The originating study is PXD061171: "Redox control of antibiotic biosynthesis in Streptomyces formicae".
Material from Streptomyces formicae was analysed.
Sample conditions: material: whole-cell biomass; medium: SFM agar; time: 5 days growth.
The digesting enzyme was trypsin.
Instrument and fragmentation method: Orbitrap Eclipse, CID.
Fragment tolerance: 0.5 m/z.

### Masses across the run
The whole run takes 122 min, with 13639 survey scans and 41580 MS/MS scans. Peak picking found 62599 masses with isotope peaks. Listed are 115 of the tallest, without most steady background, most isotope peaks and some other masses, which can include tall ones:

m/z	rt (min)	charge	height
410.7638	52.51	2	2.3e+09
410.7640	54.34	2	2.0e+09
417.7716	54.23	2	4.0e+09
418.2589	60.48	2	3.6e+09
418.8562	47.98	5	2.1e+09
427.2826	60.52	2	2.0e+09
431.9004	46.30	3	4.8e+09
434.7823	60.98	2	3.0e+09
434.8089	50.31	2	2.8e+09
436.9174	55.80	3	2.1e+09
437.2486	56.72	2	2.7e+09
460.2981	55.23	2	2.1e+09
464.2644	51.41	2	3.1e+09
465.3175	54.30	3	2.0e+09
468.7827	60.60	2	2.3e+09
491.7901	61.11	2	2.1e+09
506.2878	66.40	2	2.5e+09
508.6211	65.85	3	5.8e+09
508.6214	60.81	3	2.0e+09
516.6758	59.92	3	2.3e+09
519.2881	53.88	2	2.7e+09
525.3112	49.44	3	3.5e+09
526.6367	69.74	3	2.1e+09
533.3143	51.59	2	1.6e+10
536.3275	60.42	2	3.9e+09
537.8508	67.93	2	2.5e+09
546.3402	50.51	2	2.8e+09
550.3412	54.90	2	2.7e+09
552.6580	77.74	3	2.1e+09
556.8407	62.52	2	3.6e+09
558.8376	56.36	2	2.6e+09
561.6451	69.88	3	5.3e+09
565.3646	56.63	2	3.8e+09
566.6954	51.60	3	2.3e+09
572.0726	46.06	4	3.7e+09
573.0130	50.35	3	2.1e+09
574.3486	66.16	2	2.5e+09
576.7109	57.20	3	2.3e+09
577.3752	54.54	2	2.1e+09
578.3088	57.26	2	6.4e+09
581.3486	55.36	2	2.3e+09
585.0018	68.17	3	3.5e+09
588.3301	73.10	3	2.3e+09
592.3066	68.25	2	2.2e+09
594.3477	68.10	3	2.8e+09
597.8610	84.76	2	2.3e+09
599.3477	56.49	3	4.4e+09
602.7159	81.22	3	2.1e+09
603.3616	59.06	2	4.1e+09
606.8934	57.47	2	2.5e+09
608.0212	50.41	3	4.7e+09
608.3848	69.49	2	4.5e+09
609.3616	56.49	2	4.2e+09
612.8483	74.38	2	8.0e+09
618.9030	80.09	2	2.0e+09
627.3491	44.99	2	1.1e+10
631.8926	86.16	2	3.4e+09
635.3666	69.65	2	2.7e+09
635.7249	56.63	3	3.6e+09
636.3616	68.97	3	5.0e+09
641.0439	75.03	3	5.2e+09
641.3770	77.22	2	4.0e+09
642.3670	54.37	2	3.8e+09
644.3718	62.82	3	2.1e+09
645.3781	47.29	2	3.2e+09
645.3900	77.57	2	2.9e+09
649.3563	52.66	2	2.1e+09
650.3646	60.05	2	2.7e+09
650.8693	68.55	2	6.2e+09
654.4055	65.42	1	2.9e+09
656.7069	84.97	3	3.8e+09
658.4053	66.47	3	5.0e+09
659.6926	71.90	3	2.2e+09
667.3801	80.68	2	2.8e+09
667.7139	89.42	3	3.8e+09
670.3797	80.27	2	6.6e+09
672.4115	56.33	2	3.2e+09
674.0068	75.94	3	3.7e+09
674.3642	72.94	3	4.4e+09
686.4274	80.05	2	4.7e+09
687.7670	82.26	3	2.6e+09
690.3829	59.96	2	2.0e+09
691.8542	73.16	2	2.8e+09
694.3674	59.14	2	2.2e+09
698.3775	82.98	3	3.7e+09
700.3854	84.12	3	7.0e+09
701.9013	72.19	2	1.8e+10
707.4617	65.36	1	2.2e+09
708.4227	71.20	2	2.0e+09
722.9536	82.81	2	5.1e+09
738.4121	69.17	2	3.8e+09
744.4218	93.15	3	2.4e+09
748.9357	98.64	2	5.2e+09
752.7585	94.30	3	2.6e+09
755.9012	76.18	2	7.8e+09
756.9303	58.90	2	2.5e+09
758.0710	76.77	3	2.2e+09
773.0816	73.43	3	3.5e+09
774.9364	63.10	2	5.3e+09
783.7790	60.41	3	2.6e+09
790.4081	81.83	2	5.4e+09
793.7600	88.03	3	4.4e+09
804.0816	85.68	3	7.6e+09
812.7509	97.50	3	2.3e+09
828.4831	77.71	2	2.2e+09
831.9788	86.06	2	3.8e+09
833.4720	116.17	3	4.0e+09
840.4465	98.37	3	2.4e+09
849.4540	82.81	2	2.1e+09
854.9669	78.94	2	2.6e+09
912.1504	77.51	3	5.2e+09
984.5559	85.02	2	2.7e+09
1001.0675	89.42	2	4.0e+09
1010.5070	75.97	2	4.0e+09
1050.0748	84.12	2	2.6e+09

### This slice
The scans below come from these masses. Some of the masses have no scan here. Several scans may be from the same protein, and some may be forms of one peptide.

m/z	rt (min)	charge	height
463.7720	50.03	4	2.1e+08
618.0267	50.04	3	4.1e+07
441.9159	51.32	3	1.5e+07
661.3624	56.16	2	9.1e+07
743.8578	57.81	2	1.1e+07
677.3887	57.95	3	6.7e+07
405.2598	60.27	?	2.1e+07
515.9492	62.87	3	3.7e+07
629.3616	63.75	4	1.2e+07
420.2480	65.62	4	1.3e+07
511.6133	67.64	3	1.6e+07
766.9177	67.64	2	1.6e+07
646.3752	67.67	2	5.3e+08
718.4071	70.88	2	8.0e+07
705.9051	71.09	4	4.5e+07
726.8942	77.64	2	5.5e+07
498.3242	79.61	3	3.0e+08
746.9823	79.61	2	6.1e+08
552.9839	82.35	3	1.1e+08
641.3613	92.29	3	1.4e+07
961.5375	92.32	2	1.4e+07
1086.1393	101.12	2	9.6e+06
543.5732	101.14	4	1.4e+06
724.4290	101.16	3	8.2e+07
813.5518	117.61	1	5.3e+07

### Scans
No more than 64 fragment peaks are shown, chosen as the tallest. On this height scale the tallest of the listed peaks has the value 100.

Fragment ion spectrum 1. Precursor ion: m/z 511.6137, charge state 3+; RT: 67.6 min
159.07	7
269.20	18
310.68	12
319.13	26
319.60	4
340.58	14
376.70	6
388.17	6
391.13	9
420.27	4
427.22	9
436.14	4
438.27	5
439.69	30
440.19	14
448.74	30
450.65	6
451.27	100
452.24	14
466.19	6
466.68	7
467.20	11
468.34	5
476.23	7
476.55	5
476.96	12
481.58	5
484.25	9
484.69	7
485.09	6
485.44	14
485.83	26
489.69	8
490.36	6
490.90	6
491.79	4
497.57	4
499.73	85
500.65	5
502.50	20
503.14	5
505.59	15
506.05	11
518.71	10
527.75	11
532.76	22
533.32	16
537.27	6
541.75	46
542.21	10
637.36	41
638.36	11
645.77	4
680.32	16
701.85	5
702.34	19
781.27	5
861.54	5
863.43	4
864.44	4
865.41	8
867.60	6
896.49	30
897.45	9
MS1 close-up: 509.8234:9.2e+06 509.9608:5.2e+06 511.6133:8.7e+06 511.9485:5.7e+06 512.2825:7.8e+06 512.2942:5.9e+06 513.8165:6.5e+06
Interpreted peaks:
y1 +K[TMTpro]: 451.27
y2 +W: 637.36
y2++: 319.13
y3++ +D: 376.70
y4++ +T: 427.22
b1 +[TMTpro]-D: 420.27
b2 +L: 533.32
b3 +M[Oxidation]: 680.32
b4 +T: 781.27
b4++: 391.13
b5 +D: 896.49
b5++: 448.74
b6++ +W: 541.75
b5-H2O++: 439.69
b6-H2O++: 532.76
parent-H2O+++: 505.59
imm W: 159.07
y1 isotope: 452.24
y2 isotope: 638.36
b5 isotope: 897.45
Candidates:
  [TMTpro]-DLM[Oxidation]TDWK[TMTpro] (prob. 99%)

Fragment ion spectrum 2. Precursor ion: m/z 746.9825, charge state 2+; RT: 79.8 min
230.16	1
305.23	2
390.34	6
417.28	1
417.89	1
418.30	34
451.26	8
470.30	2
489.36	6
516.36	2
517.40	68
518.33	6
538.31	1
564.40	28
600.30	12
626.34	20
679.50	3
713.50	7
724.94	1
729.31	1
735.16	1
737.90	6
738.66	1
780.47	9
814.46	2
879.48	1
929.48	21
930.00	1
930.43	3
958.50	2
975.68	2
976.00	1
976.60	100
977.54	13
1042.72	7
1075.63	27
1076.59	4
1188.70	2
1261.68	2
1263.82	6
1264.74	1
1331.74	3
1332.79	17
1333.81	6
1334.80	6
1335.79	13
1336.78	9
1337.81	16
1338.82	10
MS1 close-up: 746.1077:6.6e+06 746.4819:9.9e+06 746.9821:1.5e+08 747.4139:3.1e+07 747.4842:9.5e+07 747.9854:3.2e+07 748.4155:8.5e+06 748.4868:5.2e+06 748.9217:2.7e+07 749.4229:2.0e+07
Interpreted peaks:
y1 +K[TMTpro]: 451.26
y2 +L: 564.40
y3 +D: 679.50
y4 +T: 780.47
y6 +PV: 976.60
y7 +V: 1075.63
b1 +[TMTpro]-L: 418.30
b2 +V: 517.40
b4 +PV: 713.50
b6 +TD: 929.48
b7 +L: 1042.72
a1: 390.34
a2: 489.36
parent-H2O++: 737.90
b2 isotope: 518.33
y6 isotope: 977.54
y7 isotope: 1076.59
Candidates:
  [TMTpro]-LVPVTDLK[TMTpro] (prob. 99%)

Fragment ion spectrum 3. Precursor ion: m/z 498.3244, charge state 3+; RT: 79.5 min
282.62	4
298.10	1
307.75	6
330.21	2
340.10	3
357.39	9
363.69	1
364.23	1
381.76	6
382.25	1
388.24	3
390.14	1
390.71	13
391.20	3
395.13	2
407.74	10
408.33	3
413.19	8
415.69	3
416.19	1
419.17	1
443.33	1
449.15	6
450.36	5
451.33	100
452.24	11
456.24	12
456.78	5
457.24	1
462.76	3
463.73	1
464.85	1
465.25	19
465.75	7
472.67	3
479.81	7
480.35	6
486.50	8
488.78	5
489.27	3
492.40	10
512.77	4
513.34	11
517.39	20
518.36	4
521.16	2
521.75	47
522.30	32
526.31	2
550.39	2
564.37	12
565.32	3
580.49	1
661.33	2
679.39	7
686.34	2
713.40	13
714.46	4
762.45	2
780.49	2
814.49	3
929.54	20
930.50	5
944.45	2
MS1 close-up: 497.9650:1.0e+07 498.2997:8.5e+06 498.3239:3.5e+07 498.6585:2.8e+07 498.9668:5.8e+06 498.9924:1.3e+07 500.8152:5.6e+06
Same neutral mass as scan 2, in a different charge state and at about the same time. Shared peaks include that scan's b2, b4, b6, y1, y2, y3 and y4.
Interpreted peaks:
y1 +K[TMTpro]: 451.33
y2 +L: 564.37
y3 +D: 679.39
y4 +T: 780.49
y4++: 390.71
y6++ +PV: 488.78
b2 +[TMTpro]-LV: 517.39
b4 +PV: 713.40
b4++: 357.39
b5 +T: 814.49
b5++: 407.74
b6 +D: 929.54
b6++: 465.25
b7++ +L: 521.75
y4-H2O: 762.45
y4-H2O++: 381.76
b6-H2O++: 456.24
b7-H2O++: 512.77
parent-H2O+++: 492.40
y1 isotope: 452.24
b2 isotope: 518.36
y2 isotope: 565.32
b4 isotope: 714.46
b6 isotope: 930.50
Candidates:
  [TMTpro]-LVPVTDLK[TMTpro] (prob. 99%)

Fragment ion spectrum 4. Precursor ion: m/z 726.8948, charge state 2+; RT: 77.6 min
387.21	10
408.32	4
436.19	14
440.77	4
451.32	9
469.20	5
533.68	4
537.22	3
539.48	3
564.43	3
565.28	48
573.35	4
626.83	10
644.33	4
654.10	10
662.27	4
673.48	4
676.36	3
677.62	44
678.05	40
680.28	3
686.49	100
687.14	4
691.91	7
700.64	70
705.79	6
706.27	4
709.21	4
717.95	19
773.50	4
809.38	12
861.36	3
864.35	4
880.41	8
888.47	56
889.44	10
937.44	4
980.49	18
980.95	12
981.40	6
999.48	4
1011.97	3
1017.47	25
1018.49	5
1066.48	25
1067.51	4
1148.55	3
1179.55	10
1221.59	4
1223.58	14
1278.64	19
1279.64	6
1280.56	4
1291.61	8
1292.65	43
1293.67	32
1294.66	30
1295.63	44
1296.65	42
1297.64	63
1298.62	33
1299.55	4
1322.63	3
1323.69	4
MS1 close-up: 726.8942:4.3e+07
Interpreted peaks:
y3 +LVR: 387.21
y5 +GE: 573.35
y8 +PFA: 888.47
y9 +E: 1017.47
b1 +[TMTpro]-M: 436.19
b2 +E: 565.28
b3 +P: 662.27
b4 +F: 809.38
b5 +A: 880.41
b6 +G: 937.44
b7 +E: 1066.48
b8 +L: 1179.55
b9 +V: 1278.64
y9-H2O: 999.48
a1: 408.32
a2: 537.22
parent-H2O++: 717.95
y8 isotope: 889.44
y9 isotope: 1018.49
b7 isotope: 1067.51
b9 isotope: 1279.64
Candidates:
  [TMTpro]-MEPFAGELVR (prob. 99%)

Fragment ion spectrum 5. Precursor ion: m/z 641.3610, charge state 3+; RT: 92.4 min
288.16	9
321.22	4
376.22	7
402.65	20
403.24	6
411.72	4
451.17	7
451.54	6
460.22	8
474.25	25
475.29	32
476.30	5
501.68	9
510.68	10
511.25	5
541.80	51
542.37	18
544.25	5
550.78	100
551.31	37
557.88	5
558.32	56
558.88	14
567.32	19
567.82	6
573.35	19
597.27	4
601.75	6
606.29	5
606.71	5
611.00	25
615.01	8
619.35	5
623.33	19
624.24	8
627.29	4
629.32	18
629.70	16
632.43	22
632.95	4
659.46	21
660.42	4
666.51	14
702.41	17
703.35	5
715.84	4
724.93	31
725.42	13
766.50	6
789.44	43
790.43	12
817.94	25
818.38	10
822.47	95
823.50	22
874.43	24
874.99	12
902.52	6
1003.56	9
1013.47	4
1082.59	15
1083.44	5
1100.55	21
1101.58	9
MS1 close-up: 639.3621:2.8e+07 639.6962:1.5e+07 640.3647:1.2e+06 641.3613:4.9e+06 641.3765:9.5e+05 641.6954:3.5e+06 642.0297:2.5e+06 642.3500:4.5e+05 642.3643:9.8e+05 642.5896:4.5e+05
Interpreted peaks:
y2 +LR: 288.16
y3 +W: 474.25
y4 +V: 573.35
y5 +E: 702.41
y6 +S: 789.44
y7 +I: 902.52
y8 +T: 1003.56
y9 +P: 1100.55
y9++: 550.78
y10++ +Y: 632.43
b1 +[TMTpro]-A: 376.22
b2 +V: 475.29
b4 +PS: 659.46
b5 +Y: 822.47
b6++ +P: 460.22
b7++ +T: 510.68
b8++ +I: 567.32
b9++ +S: 611.00
b12++ +EVW: 817.94
b13++ +L: 874.43
y9-H2O: 1082.59
y9-H2O++: 541.80
y10-H2O++: 623.33
b8-H2O++: 558.32
b10-H2O++: 666.51
b2 isotope: 476.30
b4 isotope: 660.42
y5 isotope: 703.35
y6 isotope: 790.43
b5 isotope: 823.50
y9-H2O isotope: 1083.44
y9 isotope: 1101.58
Candidates:
  [TMTpro]-AVPSYPTISEVWLR (prob. 99%)

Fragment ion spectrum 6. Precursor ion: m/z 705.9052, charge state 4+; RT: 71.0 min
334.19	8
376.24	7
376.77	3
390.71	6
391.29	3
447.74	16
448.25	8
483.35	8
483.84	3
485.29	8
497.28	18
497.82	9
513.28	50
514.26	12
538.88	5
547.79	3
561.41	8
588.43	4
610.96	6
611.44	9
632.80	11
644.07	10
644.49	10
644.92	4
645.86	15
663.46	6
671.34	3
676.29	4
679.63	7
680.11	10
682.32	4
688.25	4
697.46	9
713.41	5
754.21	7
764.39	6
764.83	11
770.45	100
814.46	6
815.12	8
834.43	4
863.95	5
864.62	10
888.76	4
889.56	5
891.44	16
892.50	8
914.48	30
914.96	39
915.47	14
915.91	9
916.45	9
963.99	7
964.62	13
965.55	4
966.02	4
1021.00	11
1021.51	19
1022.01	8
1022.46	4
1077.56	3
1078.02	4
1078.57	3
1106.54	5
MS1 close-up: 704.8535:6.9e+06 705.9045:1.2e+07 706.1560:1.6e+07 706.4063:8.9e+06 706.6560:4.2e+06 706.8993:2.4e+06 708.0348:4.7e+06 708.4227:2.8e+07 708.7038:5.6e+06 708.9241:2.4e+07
Interpreted peaks:
y5: 561.41
y6 +D: 676.29
y8 +GT: 834.43
y9 +G: 891.44
y16++: 814.46
y17++ +V: 863.95
y18++ +T: 914.96
y19++ +V: 963.99
y20++ +N: 1021.51
y23+++ +PGL: 770.45
b1 +[TMTpro]-A: 376.24
b2 +H: 513.28
b6++: 447.74
b7++ +V: 497.28
a2: 485.29
b2 isotope: 514.26
y9 isotope: 892.50
Candidates:
  [TMTpro]-AHPGLNVTVVRPATLVGGTDTALTR (prob. 99%)

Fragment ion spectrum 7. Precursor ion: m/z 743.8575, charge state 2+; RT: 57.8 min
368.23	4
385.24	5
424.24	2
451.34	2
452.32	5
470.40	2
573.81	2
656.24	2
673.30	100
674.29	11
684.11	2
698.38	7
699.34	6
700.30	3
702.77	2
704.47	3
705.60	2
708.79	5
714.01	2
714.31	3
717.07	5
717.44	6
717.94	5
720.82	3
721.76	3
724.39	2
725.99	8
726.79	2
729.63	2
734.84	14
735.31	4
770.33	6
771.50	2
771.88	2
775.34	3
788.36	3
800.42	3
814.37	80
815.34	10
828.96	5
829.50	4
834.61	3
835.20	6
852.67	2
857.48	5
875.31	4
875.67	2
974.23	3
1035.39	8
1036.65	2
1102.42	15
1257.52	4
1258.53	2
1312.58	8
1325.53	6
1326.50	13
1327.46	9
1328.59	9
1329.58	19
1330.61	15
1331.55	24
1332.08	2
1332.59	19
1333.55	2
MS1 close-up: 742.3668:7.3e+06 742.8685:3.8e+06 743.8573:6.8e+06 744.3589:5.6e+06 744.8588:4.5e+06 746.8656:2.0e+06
Interpreted peaks:
y3 +PLR: 385.24
y6 +C[Carbamidomethyl]GA: 673.30
y7 +N[Deamidated]: 788.36
y8 +S: 875.31
y9 +C[Carbamidomethyl]: 1035.39
b1 +[TMTpro]-F: 452.32
b3 +C[Carbamidomethyl]S: 699.34
b4 +N[Deamidated]: 814.37
b7 +C[Carbamidomethyl]GA: 1102.42
b9 +PL: 1312.58
y3-NH3: 368.23
y7-H2O: 770.33
y8-H2O: 857.48
a1: 424.24
parent-H2O++: 734.84
y6 isotope: 674.29
b3 isotope: 700.30
y7-H2O isotope: 771.50
b4 isotope: 815.34
Candidates:
  [TMTpro]-FC[Carbamidomethyl]SN[Deamidated]C[Carbamidomethyl]GAPLR (prob. 99%)

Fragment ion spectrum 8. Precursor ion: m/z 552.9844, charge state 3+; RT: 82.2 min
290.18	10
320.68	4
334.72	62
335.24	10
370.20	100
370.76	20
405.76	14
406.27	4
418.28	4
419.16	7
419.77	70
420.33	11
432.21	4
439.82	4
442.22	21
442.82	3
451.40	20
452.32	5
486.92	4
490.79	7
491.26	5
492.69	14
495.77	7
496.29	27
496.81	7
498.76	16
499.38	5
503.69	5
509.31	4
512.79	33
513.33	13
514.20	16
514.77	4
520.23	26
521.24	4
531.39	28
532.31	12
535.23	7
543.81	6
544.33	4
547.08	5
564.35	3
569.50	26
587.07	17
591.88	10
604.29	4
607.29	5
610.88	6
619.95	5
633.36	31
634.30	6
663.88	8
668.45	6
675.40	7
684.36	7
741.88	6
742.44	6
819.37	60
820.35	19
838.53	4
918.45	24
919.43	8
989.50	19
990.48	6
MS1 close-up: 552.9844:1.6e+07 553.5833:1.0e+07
Interpreted peaks:
y2 +DR: 290.18
y3 +E: 419.16
y4 +T: 520.23
y5 +L: 633.36
y6 +W: 819.37
y7 +V: 918.45
y8 +A: 989.50
b1 +[TMTpro]-L: 418.28
b2 +L: 531.39
b3 +H: 668.45
b3++: 334.72
b4++ +A: 370.20
b5 +V: 838.53
b5++: 419.77
b6++ +W: 512.79
b7++ +L: 569.50
b8++ +T: 619.95
b9++ +E: 684.36
b10++ +D: 741.88
y4 isotope: 521.24
b2 isotope: 532.31
y5 isotope: 634.30
y6 isotope: 820.35
y7 isotope: 919.43
y8 isotope: 990.48
Candidates:
  [TMTpro]-LLHAVWLTEDR (prob. 99%)

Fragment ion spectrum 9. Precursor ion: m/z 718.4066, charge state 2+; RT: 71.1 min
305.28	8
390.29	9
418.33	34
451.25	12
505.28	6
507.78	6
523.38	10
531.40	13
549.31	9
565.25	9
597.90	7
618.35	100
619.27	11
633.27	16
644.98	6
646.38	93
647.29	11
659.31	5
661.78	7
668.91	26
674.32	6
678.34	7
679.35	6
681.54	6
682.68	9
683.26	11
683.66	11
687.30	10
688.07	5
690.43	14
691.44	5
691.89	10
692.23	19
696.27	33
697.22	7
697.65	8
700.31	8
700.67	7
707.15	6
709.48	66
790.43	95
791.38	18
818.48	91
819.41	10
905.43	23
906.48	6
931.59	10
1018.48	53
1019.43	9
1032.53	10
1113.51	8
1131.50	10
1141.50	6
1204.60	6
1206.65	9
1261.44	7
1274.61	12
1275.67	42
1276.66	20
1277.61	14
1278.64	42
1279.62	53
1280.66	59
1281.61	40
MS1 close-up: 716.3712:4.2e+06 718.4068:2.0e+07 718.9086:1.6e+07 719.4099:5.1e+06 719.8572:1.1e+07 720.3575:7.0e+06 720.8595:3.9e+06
Interpreted peaks:
y5: 505.28
y6 +L: 618.35
y8 +GD: 790.43
y9 +D: 905.43
y10 +L: 1018.48
b1 +[TMTpro]-L: 418.33
b2 +L: 531.40
b3 +D: 646.38
b5 +GD: 818.48
b6 +L: 931.59
b7 +T: 1032.53
b9 +TA: 1204.60
a1: 390.29
parent-H2O++: 709.48
y6 isotope: 619.27
b3 isotope: 647.29
y8 isotope: 791.38
b5 isotope: 819.41
y9 isotope: 906.48
y10 isotope: 1019.43
Candidates:
  [TMTpro]-LLDGDLTTAGR (prob. 99%)

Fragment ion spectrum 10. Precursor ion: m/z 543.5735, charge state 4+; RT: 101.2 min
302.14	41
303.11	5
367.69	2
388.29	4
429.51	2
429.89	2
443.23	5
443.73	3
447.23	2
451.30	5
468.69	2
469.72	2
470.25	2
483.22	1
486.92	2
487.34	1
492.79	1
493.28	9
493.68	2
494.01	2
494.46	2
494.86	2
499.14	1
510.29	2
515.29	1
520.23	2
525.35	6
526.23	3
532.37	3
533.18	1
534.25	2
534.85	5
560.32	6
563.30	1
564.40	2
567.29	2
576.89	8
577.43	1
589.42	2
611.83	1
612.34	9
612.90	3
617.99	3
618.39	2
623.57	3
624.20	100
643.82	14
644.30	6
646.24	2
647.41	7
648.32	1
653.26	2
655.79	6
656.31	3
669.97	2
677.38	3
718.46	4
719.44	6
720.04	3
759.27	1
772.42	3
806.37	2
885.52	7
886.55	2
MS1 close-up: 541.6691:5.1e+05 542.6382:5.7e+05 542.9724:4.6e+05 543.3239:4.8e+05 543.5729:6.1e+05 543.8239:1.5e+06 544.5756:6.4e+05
Interpreted peaks:
y2 +PW: 302.14
y9++: 643.82
b3 +[TMTpro]-AAL: 560.32
b5 +PD: 772.42
b6 +L: 885.52
b9++ +PGL: 576.89
b10++ +A: 612.34
b11++ +D: 669.97
b12++ +V: 719.44
a3: 532.37
b6 isotope: 886.55
Candidates:
  [TMTpro]-AALPDLPGLADVK[TMTpro]PW (prob. 99%)

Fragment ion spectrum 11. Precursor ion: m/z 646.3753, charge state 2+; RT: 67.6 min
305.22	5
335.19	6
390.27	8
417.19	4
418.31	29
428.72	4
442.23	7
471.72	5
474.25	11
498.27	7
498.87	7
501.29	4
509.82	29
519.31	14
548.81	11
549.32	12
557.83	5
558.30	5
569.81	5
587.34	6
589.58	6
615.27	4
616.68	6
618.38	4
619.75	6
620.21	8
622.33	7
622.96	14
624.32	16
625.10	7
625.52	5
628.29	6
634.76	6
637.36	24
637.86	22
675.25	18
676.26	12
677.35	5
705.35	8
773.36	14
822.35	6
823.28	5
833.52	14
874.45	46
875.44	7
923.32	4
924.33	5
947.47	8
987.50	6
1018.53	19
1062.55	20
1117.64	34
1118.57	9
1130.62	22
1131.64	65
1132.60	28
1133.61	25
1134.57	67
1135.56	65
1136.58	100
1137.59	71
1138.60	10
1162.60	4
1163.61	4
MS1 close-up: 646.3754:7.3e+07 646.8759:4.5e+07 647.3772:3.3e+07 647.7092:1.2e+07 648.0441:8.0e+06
Interpreted peaks:
y5: 587.34
y6 +W: 773.36
y7 +T: 874.45
b1 +[TMTpro]-L: 418.31
b2 +T: 519.31
b3 +W: 705.35
b4 +Q: 833.52
b5 +N: 947.47
b6 +A: 1018.53
b7 +V: 1117.64
y4-NH3: 442.23
b2-H2O: 501.29
a1: 390.27
parent-H2O++: 637.36
y7 isotope: 875.44
b7 isotope: 1118.57
Candidates:
  [TMTpro]-LTWQNAVR (prob. 99%)

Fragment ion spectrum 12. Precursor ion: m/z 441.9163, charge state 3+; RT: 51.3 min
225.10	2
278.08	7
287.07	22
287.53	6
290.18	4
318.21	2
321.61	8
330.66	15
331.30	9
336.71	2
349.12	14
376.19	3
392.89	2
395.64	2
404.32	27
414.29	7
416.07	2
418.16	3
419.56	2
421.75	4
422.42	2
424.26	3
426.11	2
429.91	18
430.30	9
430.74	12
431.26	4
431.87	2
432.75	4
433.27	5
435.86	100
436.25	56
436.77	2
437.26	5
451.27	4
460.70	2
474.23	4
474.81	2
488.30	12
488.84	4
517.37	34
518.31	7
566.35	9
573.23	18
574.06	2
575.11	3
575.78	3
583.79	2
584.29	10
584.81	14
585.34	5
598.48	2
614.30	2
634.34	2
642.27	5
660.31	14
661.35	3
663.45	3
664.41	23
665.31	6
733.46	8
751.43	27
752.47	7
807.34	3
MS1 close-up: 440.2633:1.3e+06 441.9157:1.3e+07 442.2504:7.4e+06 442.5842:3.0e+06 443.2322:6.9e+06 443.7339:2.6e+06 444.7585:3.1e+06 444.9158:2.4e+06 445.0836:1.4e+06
Interpreted peaks:
y3 +SSR: 349.12
y5 +HS: 573.23
y5++: 287.07
y6 +S: 660.31
y6++: 330.66
y7 +F: 807.34
y8++ +I: 460.70
b2 +[TMTpro]-VI: 517.37
b3 +F: 664.41
b4 +S: 751.43
b6++ +HS: 488.30
b4-H2O: 733.46
b8-H2O++: 566.35
y7++ or b1: 404.32
b2 isotope: 518.31
y5 isotope: 574.06
y6 isotope: 661.35
b3 isotope: 665.31
b4 isotope: 752.47
Candidates:
  [TMTpro]-VIFSHSSSR (prob. 99%)

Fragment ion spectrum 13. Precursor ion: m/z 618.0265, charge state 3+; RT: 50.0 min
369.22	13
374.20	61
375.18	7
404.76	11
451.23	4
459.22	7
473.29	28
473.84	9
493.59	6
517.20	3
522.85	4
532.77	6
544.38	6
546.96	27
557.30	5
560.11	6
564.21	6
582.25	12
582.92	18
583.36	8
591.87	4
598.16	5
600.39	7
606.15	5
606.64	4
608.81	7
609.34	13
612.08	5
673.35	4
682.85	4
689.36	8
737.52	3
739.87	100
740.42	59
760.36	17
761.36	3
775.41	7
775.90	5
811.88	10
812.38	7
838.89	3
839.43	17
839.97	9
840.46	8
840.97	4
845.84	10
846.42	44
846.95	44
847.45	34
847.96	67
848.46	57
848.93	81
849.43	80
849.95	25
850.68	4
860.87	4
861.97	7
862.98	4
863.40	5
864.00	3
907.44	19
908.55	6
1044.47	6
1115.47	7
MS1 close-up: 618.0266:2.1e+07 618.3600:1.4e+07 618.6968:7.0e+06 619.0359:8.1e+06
Interpreted peaks:
y3 +AQR: 374.20
y6 +SLD: 689.36
y7 +A: 760.36
y8 +F: 907.44
y9 +H: 1044.47
y9++: 522.85
y10 +A: 1115.47
b1 +[TMTpro]-K[TMTpro]: 737.52
b1++: 369.22
b2++ +A: 404.76
b3++ +H: 473.29
b4++ +F: 546.96
b5++ +A: 582.25
b8++ +SLD: 739.87
b9++ +A: 775.41
b10++ +Q: 839.43
y3 isotope: 375.18
y7 isotope: 761.36
y8 isotope: 908.55
Candidates:
  [TMTpro]-K[TMTpro]AHFASLDAQR (prob. 99%)

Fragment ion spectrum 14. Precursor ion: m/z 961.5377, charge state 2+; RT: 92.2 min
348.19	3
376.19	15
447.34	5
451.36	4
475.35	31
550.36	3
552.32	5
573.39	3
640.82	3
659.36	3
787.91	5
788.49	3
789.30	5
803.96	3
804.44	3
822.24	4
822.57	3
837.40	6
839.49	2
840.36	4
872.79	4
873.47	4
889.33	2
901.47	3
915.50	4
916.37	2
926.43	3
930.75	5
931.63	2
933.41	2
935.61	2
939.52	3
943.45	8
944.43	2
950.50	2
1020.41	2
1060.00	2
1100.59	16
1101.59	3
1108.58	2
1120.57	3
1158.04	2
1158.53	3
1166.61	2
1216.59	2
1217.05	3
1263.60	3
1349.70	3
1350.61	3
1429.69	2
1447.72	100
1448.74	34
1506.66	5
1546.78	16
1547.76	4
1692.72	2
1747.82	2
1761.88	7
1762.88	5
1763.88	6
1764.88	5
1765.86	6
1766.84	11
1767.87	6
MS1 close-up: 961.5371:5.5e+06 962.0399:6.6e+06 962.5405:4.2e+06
Same neutral mass as scan 5, at another charge and at about the same time. The peaks in common include scan 5's b1, b2, b4, b5, y4, y6 and y9.
Interpreted peaks:
y4: 573.39
y6 +SE: 789.30
y9 +PTI: 1100.59
y10 +Y: 1263.60
y11 +S: 1350.61
y12 +P: 1447.72
y13 +V: 1546.78
b1 +[TMTpro]-A: 376.19
b2 +V: 475.35
b4 +PS: 659.36
b5 +Y: 822.57
b7 +PT: 1020.41
b10 +ISE: 1349.70
b13 +VWL: 1747.82
y12-H2O: 1429.69
b5-H2O: 804.44
b6-H2O: 901.47
a1: 348.19
a2: 447.34
y9 isotope: 1101.59
y13 isotope: 1547.76
Candidates:
  [TMTpro]-AVPSYPTISEVWLR (prob. 99%)

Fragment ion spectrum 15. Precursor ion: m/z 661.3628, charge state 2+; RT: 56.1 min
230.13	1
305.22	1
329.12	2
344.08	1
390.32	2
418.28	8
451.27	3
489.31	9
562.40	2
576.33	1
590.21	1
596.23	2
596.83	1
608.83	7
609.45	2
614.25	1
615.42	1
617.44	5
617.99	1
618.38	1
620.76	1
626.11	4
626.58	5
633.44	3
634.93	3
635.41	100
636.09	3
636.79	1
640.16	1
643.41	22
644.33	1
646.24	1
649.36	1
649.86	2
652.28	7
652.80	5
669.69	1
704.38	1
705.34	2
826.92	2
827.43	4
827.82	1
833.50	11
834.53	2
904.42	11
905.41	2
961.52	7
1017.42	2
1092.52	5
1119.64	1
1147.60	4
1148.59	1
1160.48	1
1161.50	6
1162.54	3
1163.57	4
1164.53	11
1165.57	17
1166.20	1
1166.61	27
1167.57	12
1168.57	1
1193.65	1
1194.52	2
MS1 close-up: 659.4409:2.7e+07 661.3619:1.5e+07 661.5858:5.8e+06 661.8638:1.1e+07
Interpreted peaks:
y5: 705.34
y7 +AQ: 904.42
b1 +[TMTpro]-L: 418.28
b3 +AQ: 617.44
b5 +SE: 833.50
b6 +Q: 961.52
b7 +W: 1147.60
a1: 390.32
b2 or y3: 489.31
parent-H2O++: 652.28
b5 isotope: 834.53
y7 isotope: 905.41
b7 isotope: 1148.59
Candidates:
  [TMTpro]-LAQSEQWR (prob. 99%)

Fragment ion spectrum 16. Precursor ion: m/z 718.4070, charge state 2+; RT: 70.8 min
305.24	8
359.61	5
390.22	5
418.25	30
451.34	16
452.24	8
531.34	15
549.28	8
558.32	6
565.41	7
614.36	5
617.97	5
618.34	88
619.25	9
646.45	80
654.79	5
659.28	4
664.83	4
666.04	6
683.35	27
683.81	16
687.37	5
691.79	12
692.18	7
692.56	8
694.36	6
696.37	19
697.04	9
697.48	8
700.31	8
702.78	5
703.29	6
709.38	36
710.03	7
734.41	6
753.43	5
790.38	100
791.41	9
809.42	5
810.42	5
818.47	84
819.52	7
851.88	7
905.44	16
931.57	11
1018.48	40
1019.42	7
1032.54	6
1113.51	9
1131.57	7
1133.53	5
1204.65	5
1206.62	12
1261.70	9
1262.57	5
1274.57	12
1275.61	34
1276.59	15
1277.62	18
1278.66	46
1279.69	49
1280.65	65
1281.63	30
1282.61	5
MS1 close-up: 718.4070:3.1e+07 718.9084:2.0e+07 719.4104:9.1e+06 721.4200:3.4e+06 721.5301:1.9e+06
The same precursor as scan 9 and at about the same time. The peaks in common include scan 9's b5, b6, b7, b9, y6, y8, y9 and y10.
Interpreted peaks:
y6: 618.34
y8 +GD: 790.38
y9 +D: 905.44
y10 +L: 1018.48
b1 +[TMTpro]-L: 418.25
b2 +L: 531.34
b3 +D: 646.45
b4 +G: 703.29
b5 +D: 818.47
b6 +L: 931.57
b7 +T: 1032.54
b8 +T: 1133.53
b9 +A: 1204.65
b10 +G: 1261.70
a1: 390.22
parent-H2O++: 709.38
y6 isotope: 619.25
y8 isotope: 791.41
b5 isotope: 819.52
y10 isotope: 1019.42
b10 isotope: 1262.57
Candidates:
  [TMTpro]-LLDGDLTTAGR (prob. 99%)

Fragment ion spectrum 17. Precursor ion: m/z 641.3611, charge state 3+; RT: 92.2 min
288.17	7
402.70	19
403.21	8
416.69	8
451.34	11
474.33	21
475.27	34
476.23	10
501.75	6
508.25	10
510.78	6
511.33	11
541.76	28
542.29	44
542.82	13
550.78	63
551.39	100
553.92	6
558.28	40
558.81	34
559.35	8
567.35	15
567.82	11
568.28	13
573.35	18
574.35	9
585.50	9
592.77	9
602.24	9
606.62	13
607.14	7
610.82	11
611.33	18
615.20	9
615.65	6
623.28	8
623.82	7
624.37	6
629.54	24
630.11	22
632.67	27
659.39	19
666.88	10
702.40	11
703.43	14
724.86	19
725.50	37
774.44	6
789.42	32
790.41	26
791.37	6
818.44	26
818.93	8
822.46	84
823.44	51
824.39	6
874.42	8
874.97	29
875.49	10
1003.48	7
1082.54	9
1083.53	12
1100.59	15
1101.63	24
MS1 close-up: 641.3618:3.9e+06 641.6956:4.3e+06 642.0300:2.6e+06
The same precursor as scan 5 and at about the same time. Recurring here: scan 5's y3, y4, y5, y6, y8, y9, y9++ and y10++.
Interpreted peaks:
y2 +LR: 288.17
y3 +W: 474.33
y4 +V: 573.35
y5 +E: 702.40
y6 +S: 789.42
y8 +TI: 1003.48
y9 +P: 1100.59
y9++: 550.78
y10++ +Y: 632.67
b2 +[TMTpro]-AV: 475.27
b4 +PS: 659.39
b5 +Y: 822.46
b7++ +PT: 510.78
b8++ +I: 567.35
b9++ +S: 611.33
b12++ +EVW: 818.44
b13++ +L: 874.97
y9-H2O: 1082.54
y9-NH3: 1083.53
b7-H2O++: 501.75
b8-H2O++: 558.28
b11++ or y12++: 724.86
b2 isotope: 476.23
y4 isotope: 574.35
b5 isotope: 823.44
Candidates:
  [TMTpro]-AVPSYPTISEVWLR (prob. 99%)

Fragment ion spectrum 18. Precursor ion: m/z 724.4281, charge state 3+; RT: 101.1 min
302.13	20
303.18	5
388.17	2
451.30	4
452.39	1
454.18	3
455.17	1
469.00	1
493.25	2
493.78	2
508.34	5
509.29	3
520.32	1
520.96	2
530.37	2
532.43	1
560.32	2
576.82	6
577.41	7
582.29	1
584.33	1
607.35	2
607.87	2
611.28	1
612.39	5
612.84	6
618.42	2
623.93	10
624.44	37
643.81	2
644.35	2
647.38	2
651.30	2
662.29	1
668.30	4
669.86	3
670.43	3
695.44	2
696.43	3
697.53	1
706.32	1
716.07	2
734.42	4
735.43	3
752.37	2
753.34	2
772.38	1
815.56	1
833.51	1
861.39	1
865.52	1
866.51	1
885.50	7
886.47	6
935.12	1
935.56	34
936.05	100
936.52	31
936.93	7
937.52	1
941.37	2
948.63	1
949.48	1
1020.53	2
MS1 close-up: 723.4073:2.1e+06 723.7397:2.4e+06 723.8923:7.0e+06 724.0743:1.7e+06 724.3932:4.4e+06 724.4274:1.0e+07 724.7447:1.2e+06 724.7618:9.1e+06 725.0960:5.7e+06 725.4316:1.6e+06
Same neutral mass as scan 10, in a different charge state and at about the same time. Recurring here: that scan's b6, b9++, b10++, b11++, y2 and y9++.
Interpreted peaks:
y2 +PW: 302.13
y3 +K[TMTpro]: 734.42
y9++: 643.81
b6: 885.50
b9++ +PGL: 576.82
b10++ +A: 612.39
b11++ +D: 669.86
b13++ +VK[TMTpro]: 936.05
Candidates:
  [TMTpro]-AALPDLPGLADVK[TMTpro]PW (prob. 90%)

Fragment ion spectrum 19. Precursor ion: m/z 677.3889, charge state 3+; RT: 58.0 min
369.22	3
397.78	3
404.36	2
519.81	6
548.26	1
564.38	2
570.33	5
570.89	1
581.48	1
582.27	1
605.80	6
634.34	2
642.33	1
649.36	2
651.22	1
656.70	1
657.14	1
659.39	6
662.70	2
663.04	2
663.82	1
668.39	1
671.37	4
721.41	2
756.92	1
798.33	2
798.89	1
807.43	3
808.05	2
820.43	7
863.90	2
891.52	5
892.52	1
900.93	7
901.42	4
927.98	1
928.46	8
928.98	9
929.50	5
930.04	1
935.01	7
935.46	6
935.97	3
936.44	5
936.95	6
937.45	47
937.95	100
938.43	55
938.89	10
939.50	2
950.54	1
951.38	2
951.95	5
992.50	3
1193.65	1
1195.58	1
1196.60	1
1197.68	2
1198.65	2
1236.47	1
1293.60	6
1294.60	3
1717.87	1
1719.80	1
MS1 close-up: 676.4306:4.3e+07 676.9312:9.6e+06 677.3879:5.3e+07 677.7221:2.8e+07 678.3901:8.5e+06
Interpreted peaks:
y8: 820.43
y10 +TA: 992.50
y13 +GPF: 1293.60
b1++ +[TMTpro]-K[TMTpro]: 369.22
b2++ +G: 397.78
b4++ +PF: 519.81
b6++ +TA: 605.80
b7++ +G: 634.34
b11++: 807.43
b12++ +L: 863.90
b13++ +E: 928.98
y6-NH3: 659.39
parent-H2O+++: 671.37
y13 isotope: 1294.60
Candidates:
  [TMTpro]-K[TMTpro]GPFTAGSSATLER (prob. 99%)

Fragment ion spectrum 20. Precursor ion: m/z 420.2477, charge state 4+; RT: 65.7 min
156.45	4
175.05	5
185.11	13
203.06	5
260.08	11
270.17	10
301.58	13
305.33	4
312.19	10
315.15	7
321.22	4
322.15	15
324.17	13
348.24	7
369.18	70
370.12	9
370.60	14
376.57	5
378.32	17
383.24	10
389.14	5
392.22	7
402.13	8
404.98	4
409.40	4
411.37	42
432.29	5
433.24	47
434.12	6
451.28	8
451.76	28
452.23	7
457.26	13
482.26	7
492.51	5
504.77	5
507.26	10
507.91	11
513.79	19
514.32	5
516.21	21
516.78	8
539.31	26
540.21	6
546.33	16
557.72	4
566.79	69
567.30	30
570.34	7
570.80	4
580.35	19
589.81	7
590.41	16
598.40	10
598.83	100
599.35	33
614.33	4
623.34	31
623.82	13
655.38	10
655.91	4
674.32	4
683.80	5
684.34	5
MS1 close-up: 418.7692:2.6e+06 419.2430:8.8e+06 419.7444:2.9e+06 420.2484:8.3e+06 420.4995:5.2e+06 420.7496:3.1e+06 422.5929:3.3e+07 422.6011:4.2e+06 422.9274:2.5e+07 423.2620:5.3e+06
Interpreted peaks:
y1 +R: 175.05
y2 +H: 312.19
y3 +G: 369.18
y3++: 185.11
y4 +L: 482.26
y5 +G: 539.31
y5++: 270.17
y7++ +LL: 383.24
y8++ +H: 451.76
y9++ +E: 516.21
y10++ +T: 566.79
y10+++: 378.32
y11++ +I: 623.34
b1 +[TMTpro]-Q: 433.24
b2 +I: 546.33
b5++ +TEH: 457.26
b6++ +L: 513.79
b7++ +L: 570.34
b8++ +G: 598.83
b9++ +L: 655.38
y3 isotope: 370.12
b1 isotope: 434.12
y5 isotope: 540.21
Candidates:
  [TMTpro]-QITEHLLGLGHR (prob. 99%)

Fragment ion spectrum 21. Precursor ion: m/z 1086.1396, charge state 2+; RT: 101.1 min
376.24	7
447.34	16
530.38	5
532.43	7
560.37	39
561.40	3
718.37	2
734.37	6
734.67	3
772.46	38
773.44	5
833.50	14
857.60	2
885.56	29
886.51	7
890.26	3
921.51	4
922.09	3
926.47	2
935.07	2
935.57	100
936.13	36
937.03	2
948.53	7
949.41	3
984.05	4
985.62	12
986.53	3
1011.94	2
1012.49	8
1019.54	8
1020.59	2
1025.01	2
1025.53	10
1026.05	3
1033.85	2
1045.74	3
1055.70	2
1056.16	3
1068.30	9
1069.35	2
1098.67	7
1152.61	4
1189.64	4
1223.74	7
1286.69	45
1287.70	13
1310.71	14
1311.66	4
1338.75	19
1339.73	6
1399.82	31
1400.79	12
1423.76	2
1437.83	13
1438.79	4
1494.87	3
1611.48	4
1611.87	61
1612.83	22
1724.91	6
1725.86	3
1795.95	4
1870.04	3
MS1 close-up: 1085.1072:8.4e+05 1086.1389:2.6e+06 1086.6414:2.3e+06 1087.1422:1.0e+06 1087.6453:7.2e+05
The same neutral mass as scan 10, in a different charge state and at about the same time. The peaks in common include scan 10's b3, b5 and b6.
Interpreted peaks:
y3 +K[TMTpro]PW: 734.37
y4 +V: 833.50
y5 +D: 948.53
y6 +A: 1019.54
y8 +GL: 1189.64
y9 +P: 1286.69
y10 +L: 1399.82
y12 +PD: 1611.87
y13 +L: 1724.91
y14 +A: 1795.95
b1 +[TMTpro]-A: 376.24
b2 +A: 447.34
b3 +L: 560.37
b5 +PD: 772.46
b6 +L: 885.56
b9 +PGL: 1152.61
b10 +A: 1223.74
b11 +D: 1338.75
b12 +V: 1437.83
b13 +K[TMTpro]: 1870.04
b13++: 935.57
b14++ +P: 984.05
a3: 532.43
a6: 857.60
a11: 1310.71
b3 isotope: 561.40
b5 isotope: 773.44
b6 isotope: 886.51
y5 isotope: 949.41
y6 isotope: 1020.59
y9 isotope: 1287.70
b11 isotope: 1339.73
y10 isotope: 1400.79
b12 isotope: 1438.79
y12 isotope: 1612.83
y13 isotope: 1725.86
Candidates:
  [TMTpro]-AALPDLPGLADVK[TMTpro]PW (prob. 99%)

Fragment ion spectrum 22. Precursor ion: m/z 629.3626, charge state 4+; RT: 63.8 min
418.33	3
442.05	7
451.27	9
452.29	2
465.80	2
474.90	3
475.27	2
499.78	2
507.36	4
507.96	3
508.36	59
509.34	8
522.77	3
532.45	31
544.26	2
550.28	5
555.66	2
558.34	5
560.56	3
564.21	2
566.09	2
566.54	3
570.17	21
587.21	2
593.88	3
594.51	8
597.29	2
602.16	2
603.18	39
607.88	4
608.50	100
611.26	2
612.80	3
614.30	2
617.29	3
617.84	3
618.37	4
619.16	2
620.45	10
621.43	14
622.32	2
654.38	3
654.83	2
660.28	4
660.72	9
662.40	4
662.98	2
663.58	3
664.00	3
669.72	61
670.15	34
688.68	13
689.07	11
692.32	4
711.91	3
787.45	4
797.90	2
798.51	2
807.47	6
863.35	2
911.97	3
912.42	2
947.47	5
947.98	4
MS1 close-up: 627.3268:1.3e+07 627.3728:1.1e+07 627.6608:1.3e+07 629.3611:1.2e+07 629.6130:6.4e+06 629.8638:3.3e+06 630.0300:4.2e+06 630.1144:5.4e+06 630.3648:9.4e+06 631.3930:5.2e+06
Interpreted peaks:
y1 +K[TMTpro]: 451.27
y2 +G: 508.36
y3 +L: 621.43
y5 +DA: 807.47
b9++: 662.40
b10++ +V: 711.91
b12+++ +GD: 532.45
b13+++ +L: 570.17
b14++ +D: 911.97
b14+++: 608.50
b15++ +A: 947.47
b16+++ +L: 669.72
b17+++ +G: 688.68
y1 isotope: 452.29
y2 isotope: 509.34
y3 isotope: 622.32
Candidates:
  [TMTpro]-RQQVVEAHAVGDLDALGK[TMTpro] (prob. 99%)

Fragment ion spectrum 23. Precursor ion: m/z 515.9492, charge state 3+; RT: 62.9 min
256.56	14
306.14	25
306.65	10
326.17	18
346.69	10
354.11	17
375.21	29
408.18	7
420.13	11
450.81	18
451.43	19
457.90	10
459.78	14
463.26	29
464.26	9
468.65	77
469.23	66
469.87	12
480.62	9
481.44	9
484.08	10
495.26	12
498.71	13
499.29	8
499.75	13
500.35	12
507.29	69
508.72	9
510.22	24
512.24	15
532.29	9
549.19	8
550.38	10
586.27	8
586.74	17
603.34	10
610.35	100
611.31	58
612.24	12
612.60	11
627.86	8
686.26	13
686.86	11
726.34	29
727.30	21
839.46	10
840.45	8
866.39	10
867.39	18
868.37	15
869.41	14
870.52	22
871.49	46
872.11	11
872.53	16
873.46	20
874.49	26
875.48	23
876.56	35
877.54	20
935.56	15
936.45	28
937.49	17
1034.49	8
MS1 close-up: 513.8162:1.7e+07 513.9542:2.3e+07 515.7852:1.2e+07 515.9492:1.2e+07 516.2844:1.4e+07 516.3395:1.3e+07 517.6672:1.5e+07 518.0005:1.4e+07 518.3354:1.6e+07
Interpreted peaks:
y3 +AER: 375.21
y4 +H: 512.24
y5++ +V: 306.14
y6 +D: 726.34
y7 +L: 839.46
y7++: 420.13
y8 +P: 936.45
y8++: 469.23
b2 +[TMTpro]-SA: 463.26
b3 +F: 610.35
b6 +PLD: 935.56
b7 +V: 1034.49
b8++ +H: 586.27
b10++ +AE: 686.26
y4-NH3: 495.26
parent-H2O+++: 510.22
b2 isotope: 464.26
y8 isotope: 937.49
Candidates:
  [TMTpro]-SAFPLDVHAER (prob. 99%)

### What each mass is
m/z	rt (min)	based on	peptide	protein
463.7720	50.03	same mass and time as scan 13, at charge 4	[TMTpro]-K[TMTpro]AHFASLDAQR	ATPase involved in DNA repair (A0A291Q4B5)
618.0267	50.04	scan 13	[TMTpro]-K[TMTpro]AHFASLDAQR	ATPase involved in DNA repair (A0A291Q4B5)
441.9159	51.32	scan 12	[TMTpro]-VIFSHSSSR	Putative dipeptidase (A0A291Q9J8)
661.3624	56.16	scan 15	[TMTpro]-LAQSEQWR	ATPase involved in DNA repair (A0A291Q4B5)
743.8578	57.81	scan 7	[TMTpro]-FC[Carbamidomethyl]SN[Deamidated]C[Carbamidomethyl]GAPLR	FHA domain-containing protein (A0A291Q319)
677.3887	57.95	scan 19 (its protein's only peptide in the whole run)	[TMTpro]-K[TMTpro]GPFTAGSSATLER	Putative integrin-like protein (A0A291QC08) (rests on one peptide)
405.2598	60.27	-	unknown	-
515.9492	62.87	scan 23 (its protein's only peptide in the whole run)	[TMTpro]-SAFPLDVHAER	alpha-mannosidase (A0A291QIR7) (rests on one peptide)
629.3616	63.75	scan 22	[TMTpro]-RQQVVEAHAVGDLDALGK[TMTpro]	ATPase involved in DNA repair (A0A291Q4B5)
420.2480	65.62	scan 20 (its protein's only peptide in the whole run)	[TMTpro]-QITEHLLGLGHR	Ribose operon repressor (A0A291Q8V4) (rests on one peptide)
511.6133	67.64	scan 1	[TMTpro]-DLM[Oxidation]TDWK[TMTpro]	ATPase involved in DNA repair (A0A291Q4B5)
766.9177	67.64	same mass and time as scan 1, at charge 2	[TMTpro]-DLM[Oxidation]TDWK[TMTpro]	ATPase involved in DNA repair (A0A291Q4B5)
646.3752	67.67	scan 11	[TMTpro]-LTWQNAVR	Putative dipeptidase (A0A291Q9J8)
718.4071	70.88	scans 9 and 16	[TMTpro]-LLDGDLTTAGR	FHA domain-containing protein (A0A291Q319)
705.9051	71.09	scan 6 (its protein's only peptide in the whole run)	[TMTpro]-AHPGLNVTVVRPATLVGGTDTALTR	Putative membrane protein (A0A291QF50) (rests on one peptide)
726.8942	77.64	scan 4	[TMTpro]-MEPFAGELVR	PF00070 family, FAD-dependent NAD(P)-disulfide oxidoreductase (A0A291QM00)
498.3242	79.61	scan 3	[TMTpro]-LVPVTDLK[TMTpro]	ATPase involved in DNA repair (A0A291Q4B5)
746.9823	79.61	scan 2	[TMTpro]-LVPVTDLK[TMTpro]	ATPase involved in DNA repair (A0A291Q4B5)
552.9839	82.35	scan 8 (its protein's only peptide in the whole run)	[TMTpro]-LLHAVWLTEDR	Uncharacterized protein (A0A291QEJ6) (rests on one peptide)
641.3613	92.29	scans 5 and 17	[TMTpro]-AVPSYPTISEVWLR	PF00070 family, FAD-dependent NAD(P)-disulfide oxidoreductase (A0A291QM00)
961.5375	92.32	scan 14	[TMTpro]-AVPSYPTISEVWLR	PF00070 family, FAD-dependent NAD(P)-disulfide oxidoreductase (A0A291QM00)
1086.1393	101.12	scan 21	[TMTpro]-AALPDLPGLADVK[TMTpro]PW	PF00070 family, FAD-dependent NAD(P)-disulfide oxidoreductase (A0A291QM00)
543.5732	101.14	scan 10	[TMTpro]-AALPDLPGLADVK[TMTpro]PW	PF00070 family, FAD-dependent NAD(P)-disulfide oxidoreductase (A0A291QM00)
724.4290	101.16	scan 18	[TMTpro]-AALPDLPGLADVK[TMTpro]PW	PF00070 family, FAD-dependent NAD(P)-disulfide oxidoreductase (A0A291QM00)
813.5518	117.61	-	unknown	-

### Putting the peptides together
- Scans 1, 2, 3, 13, 15 and 22: 5 peptides of ATPase involved in DNA repair (KY5_1296, A0A291Q4B5). These scans cover residues 78-95, 136-143, 186-196, 228-234 and 290-297 of its 410 residues.
- Scans 4, 5, 10, 14, 17, 18 and 21: 3 peptides of PF00070 family, FAD-dependent NAD(P)-disulfide oxidoreductase (KY5_7475, A0A291QM00). These scans cover residues 150-164, 215-224 and 454-467 of its 474 residues.
- Scans 7, 9 and 16: 2 peptides of FHA domain-containing protein (KY5_1113c, A0A291Q319). These scans cover residues 18-27 and 94-104 of its 177 residues.
- Scans 11 and 12: 2 peptides of Putative dipeptidase (KY5_3220c, A0A291Q9J8). These scans cover residues 210-218 and 359-366 of its 394 residues.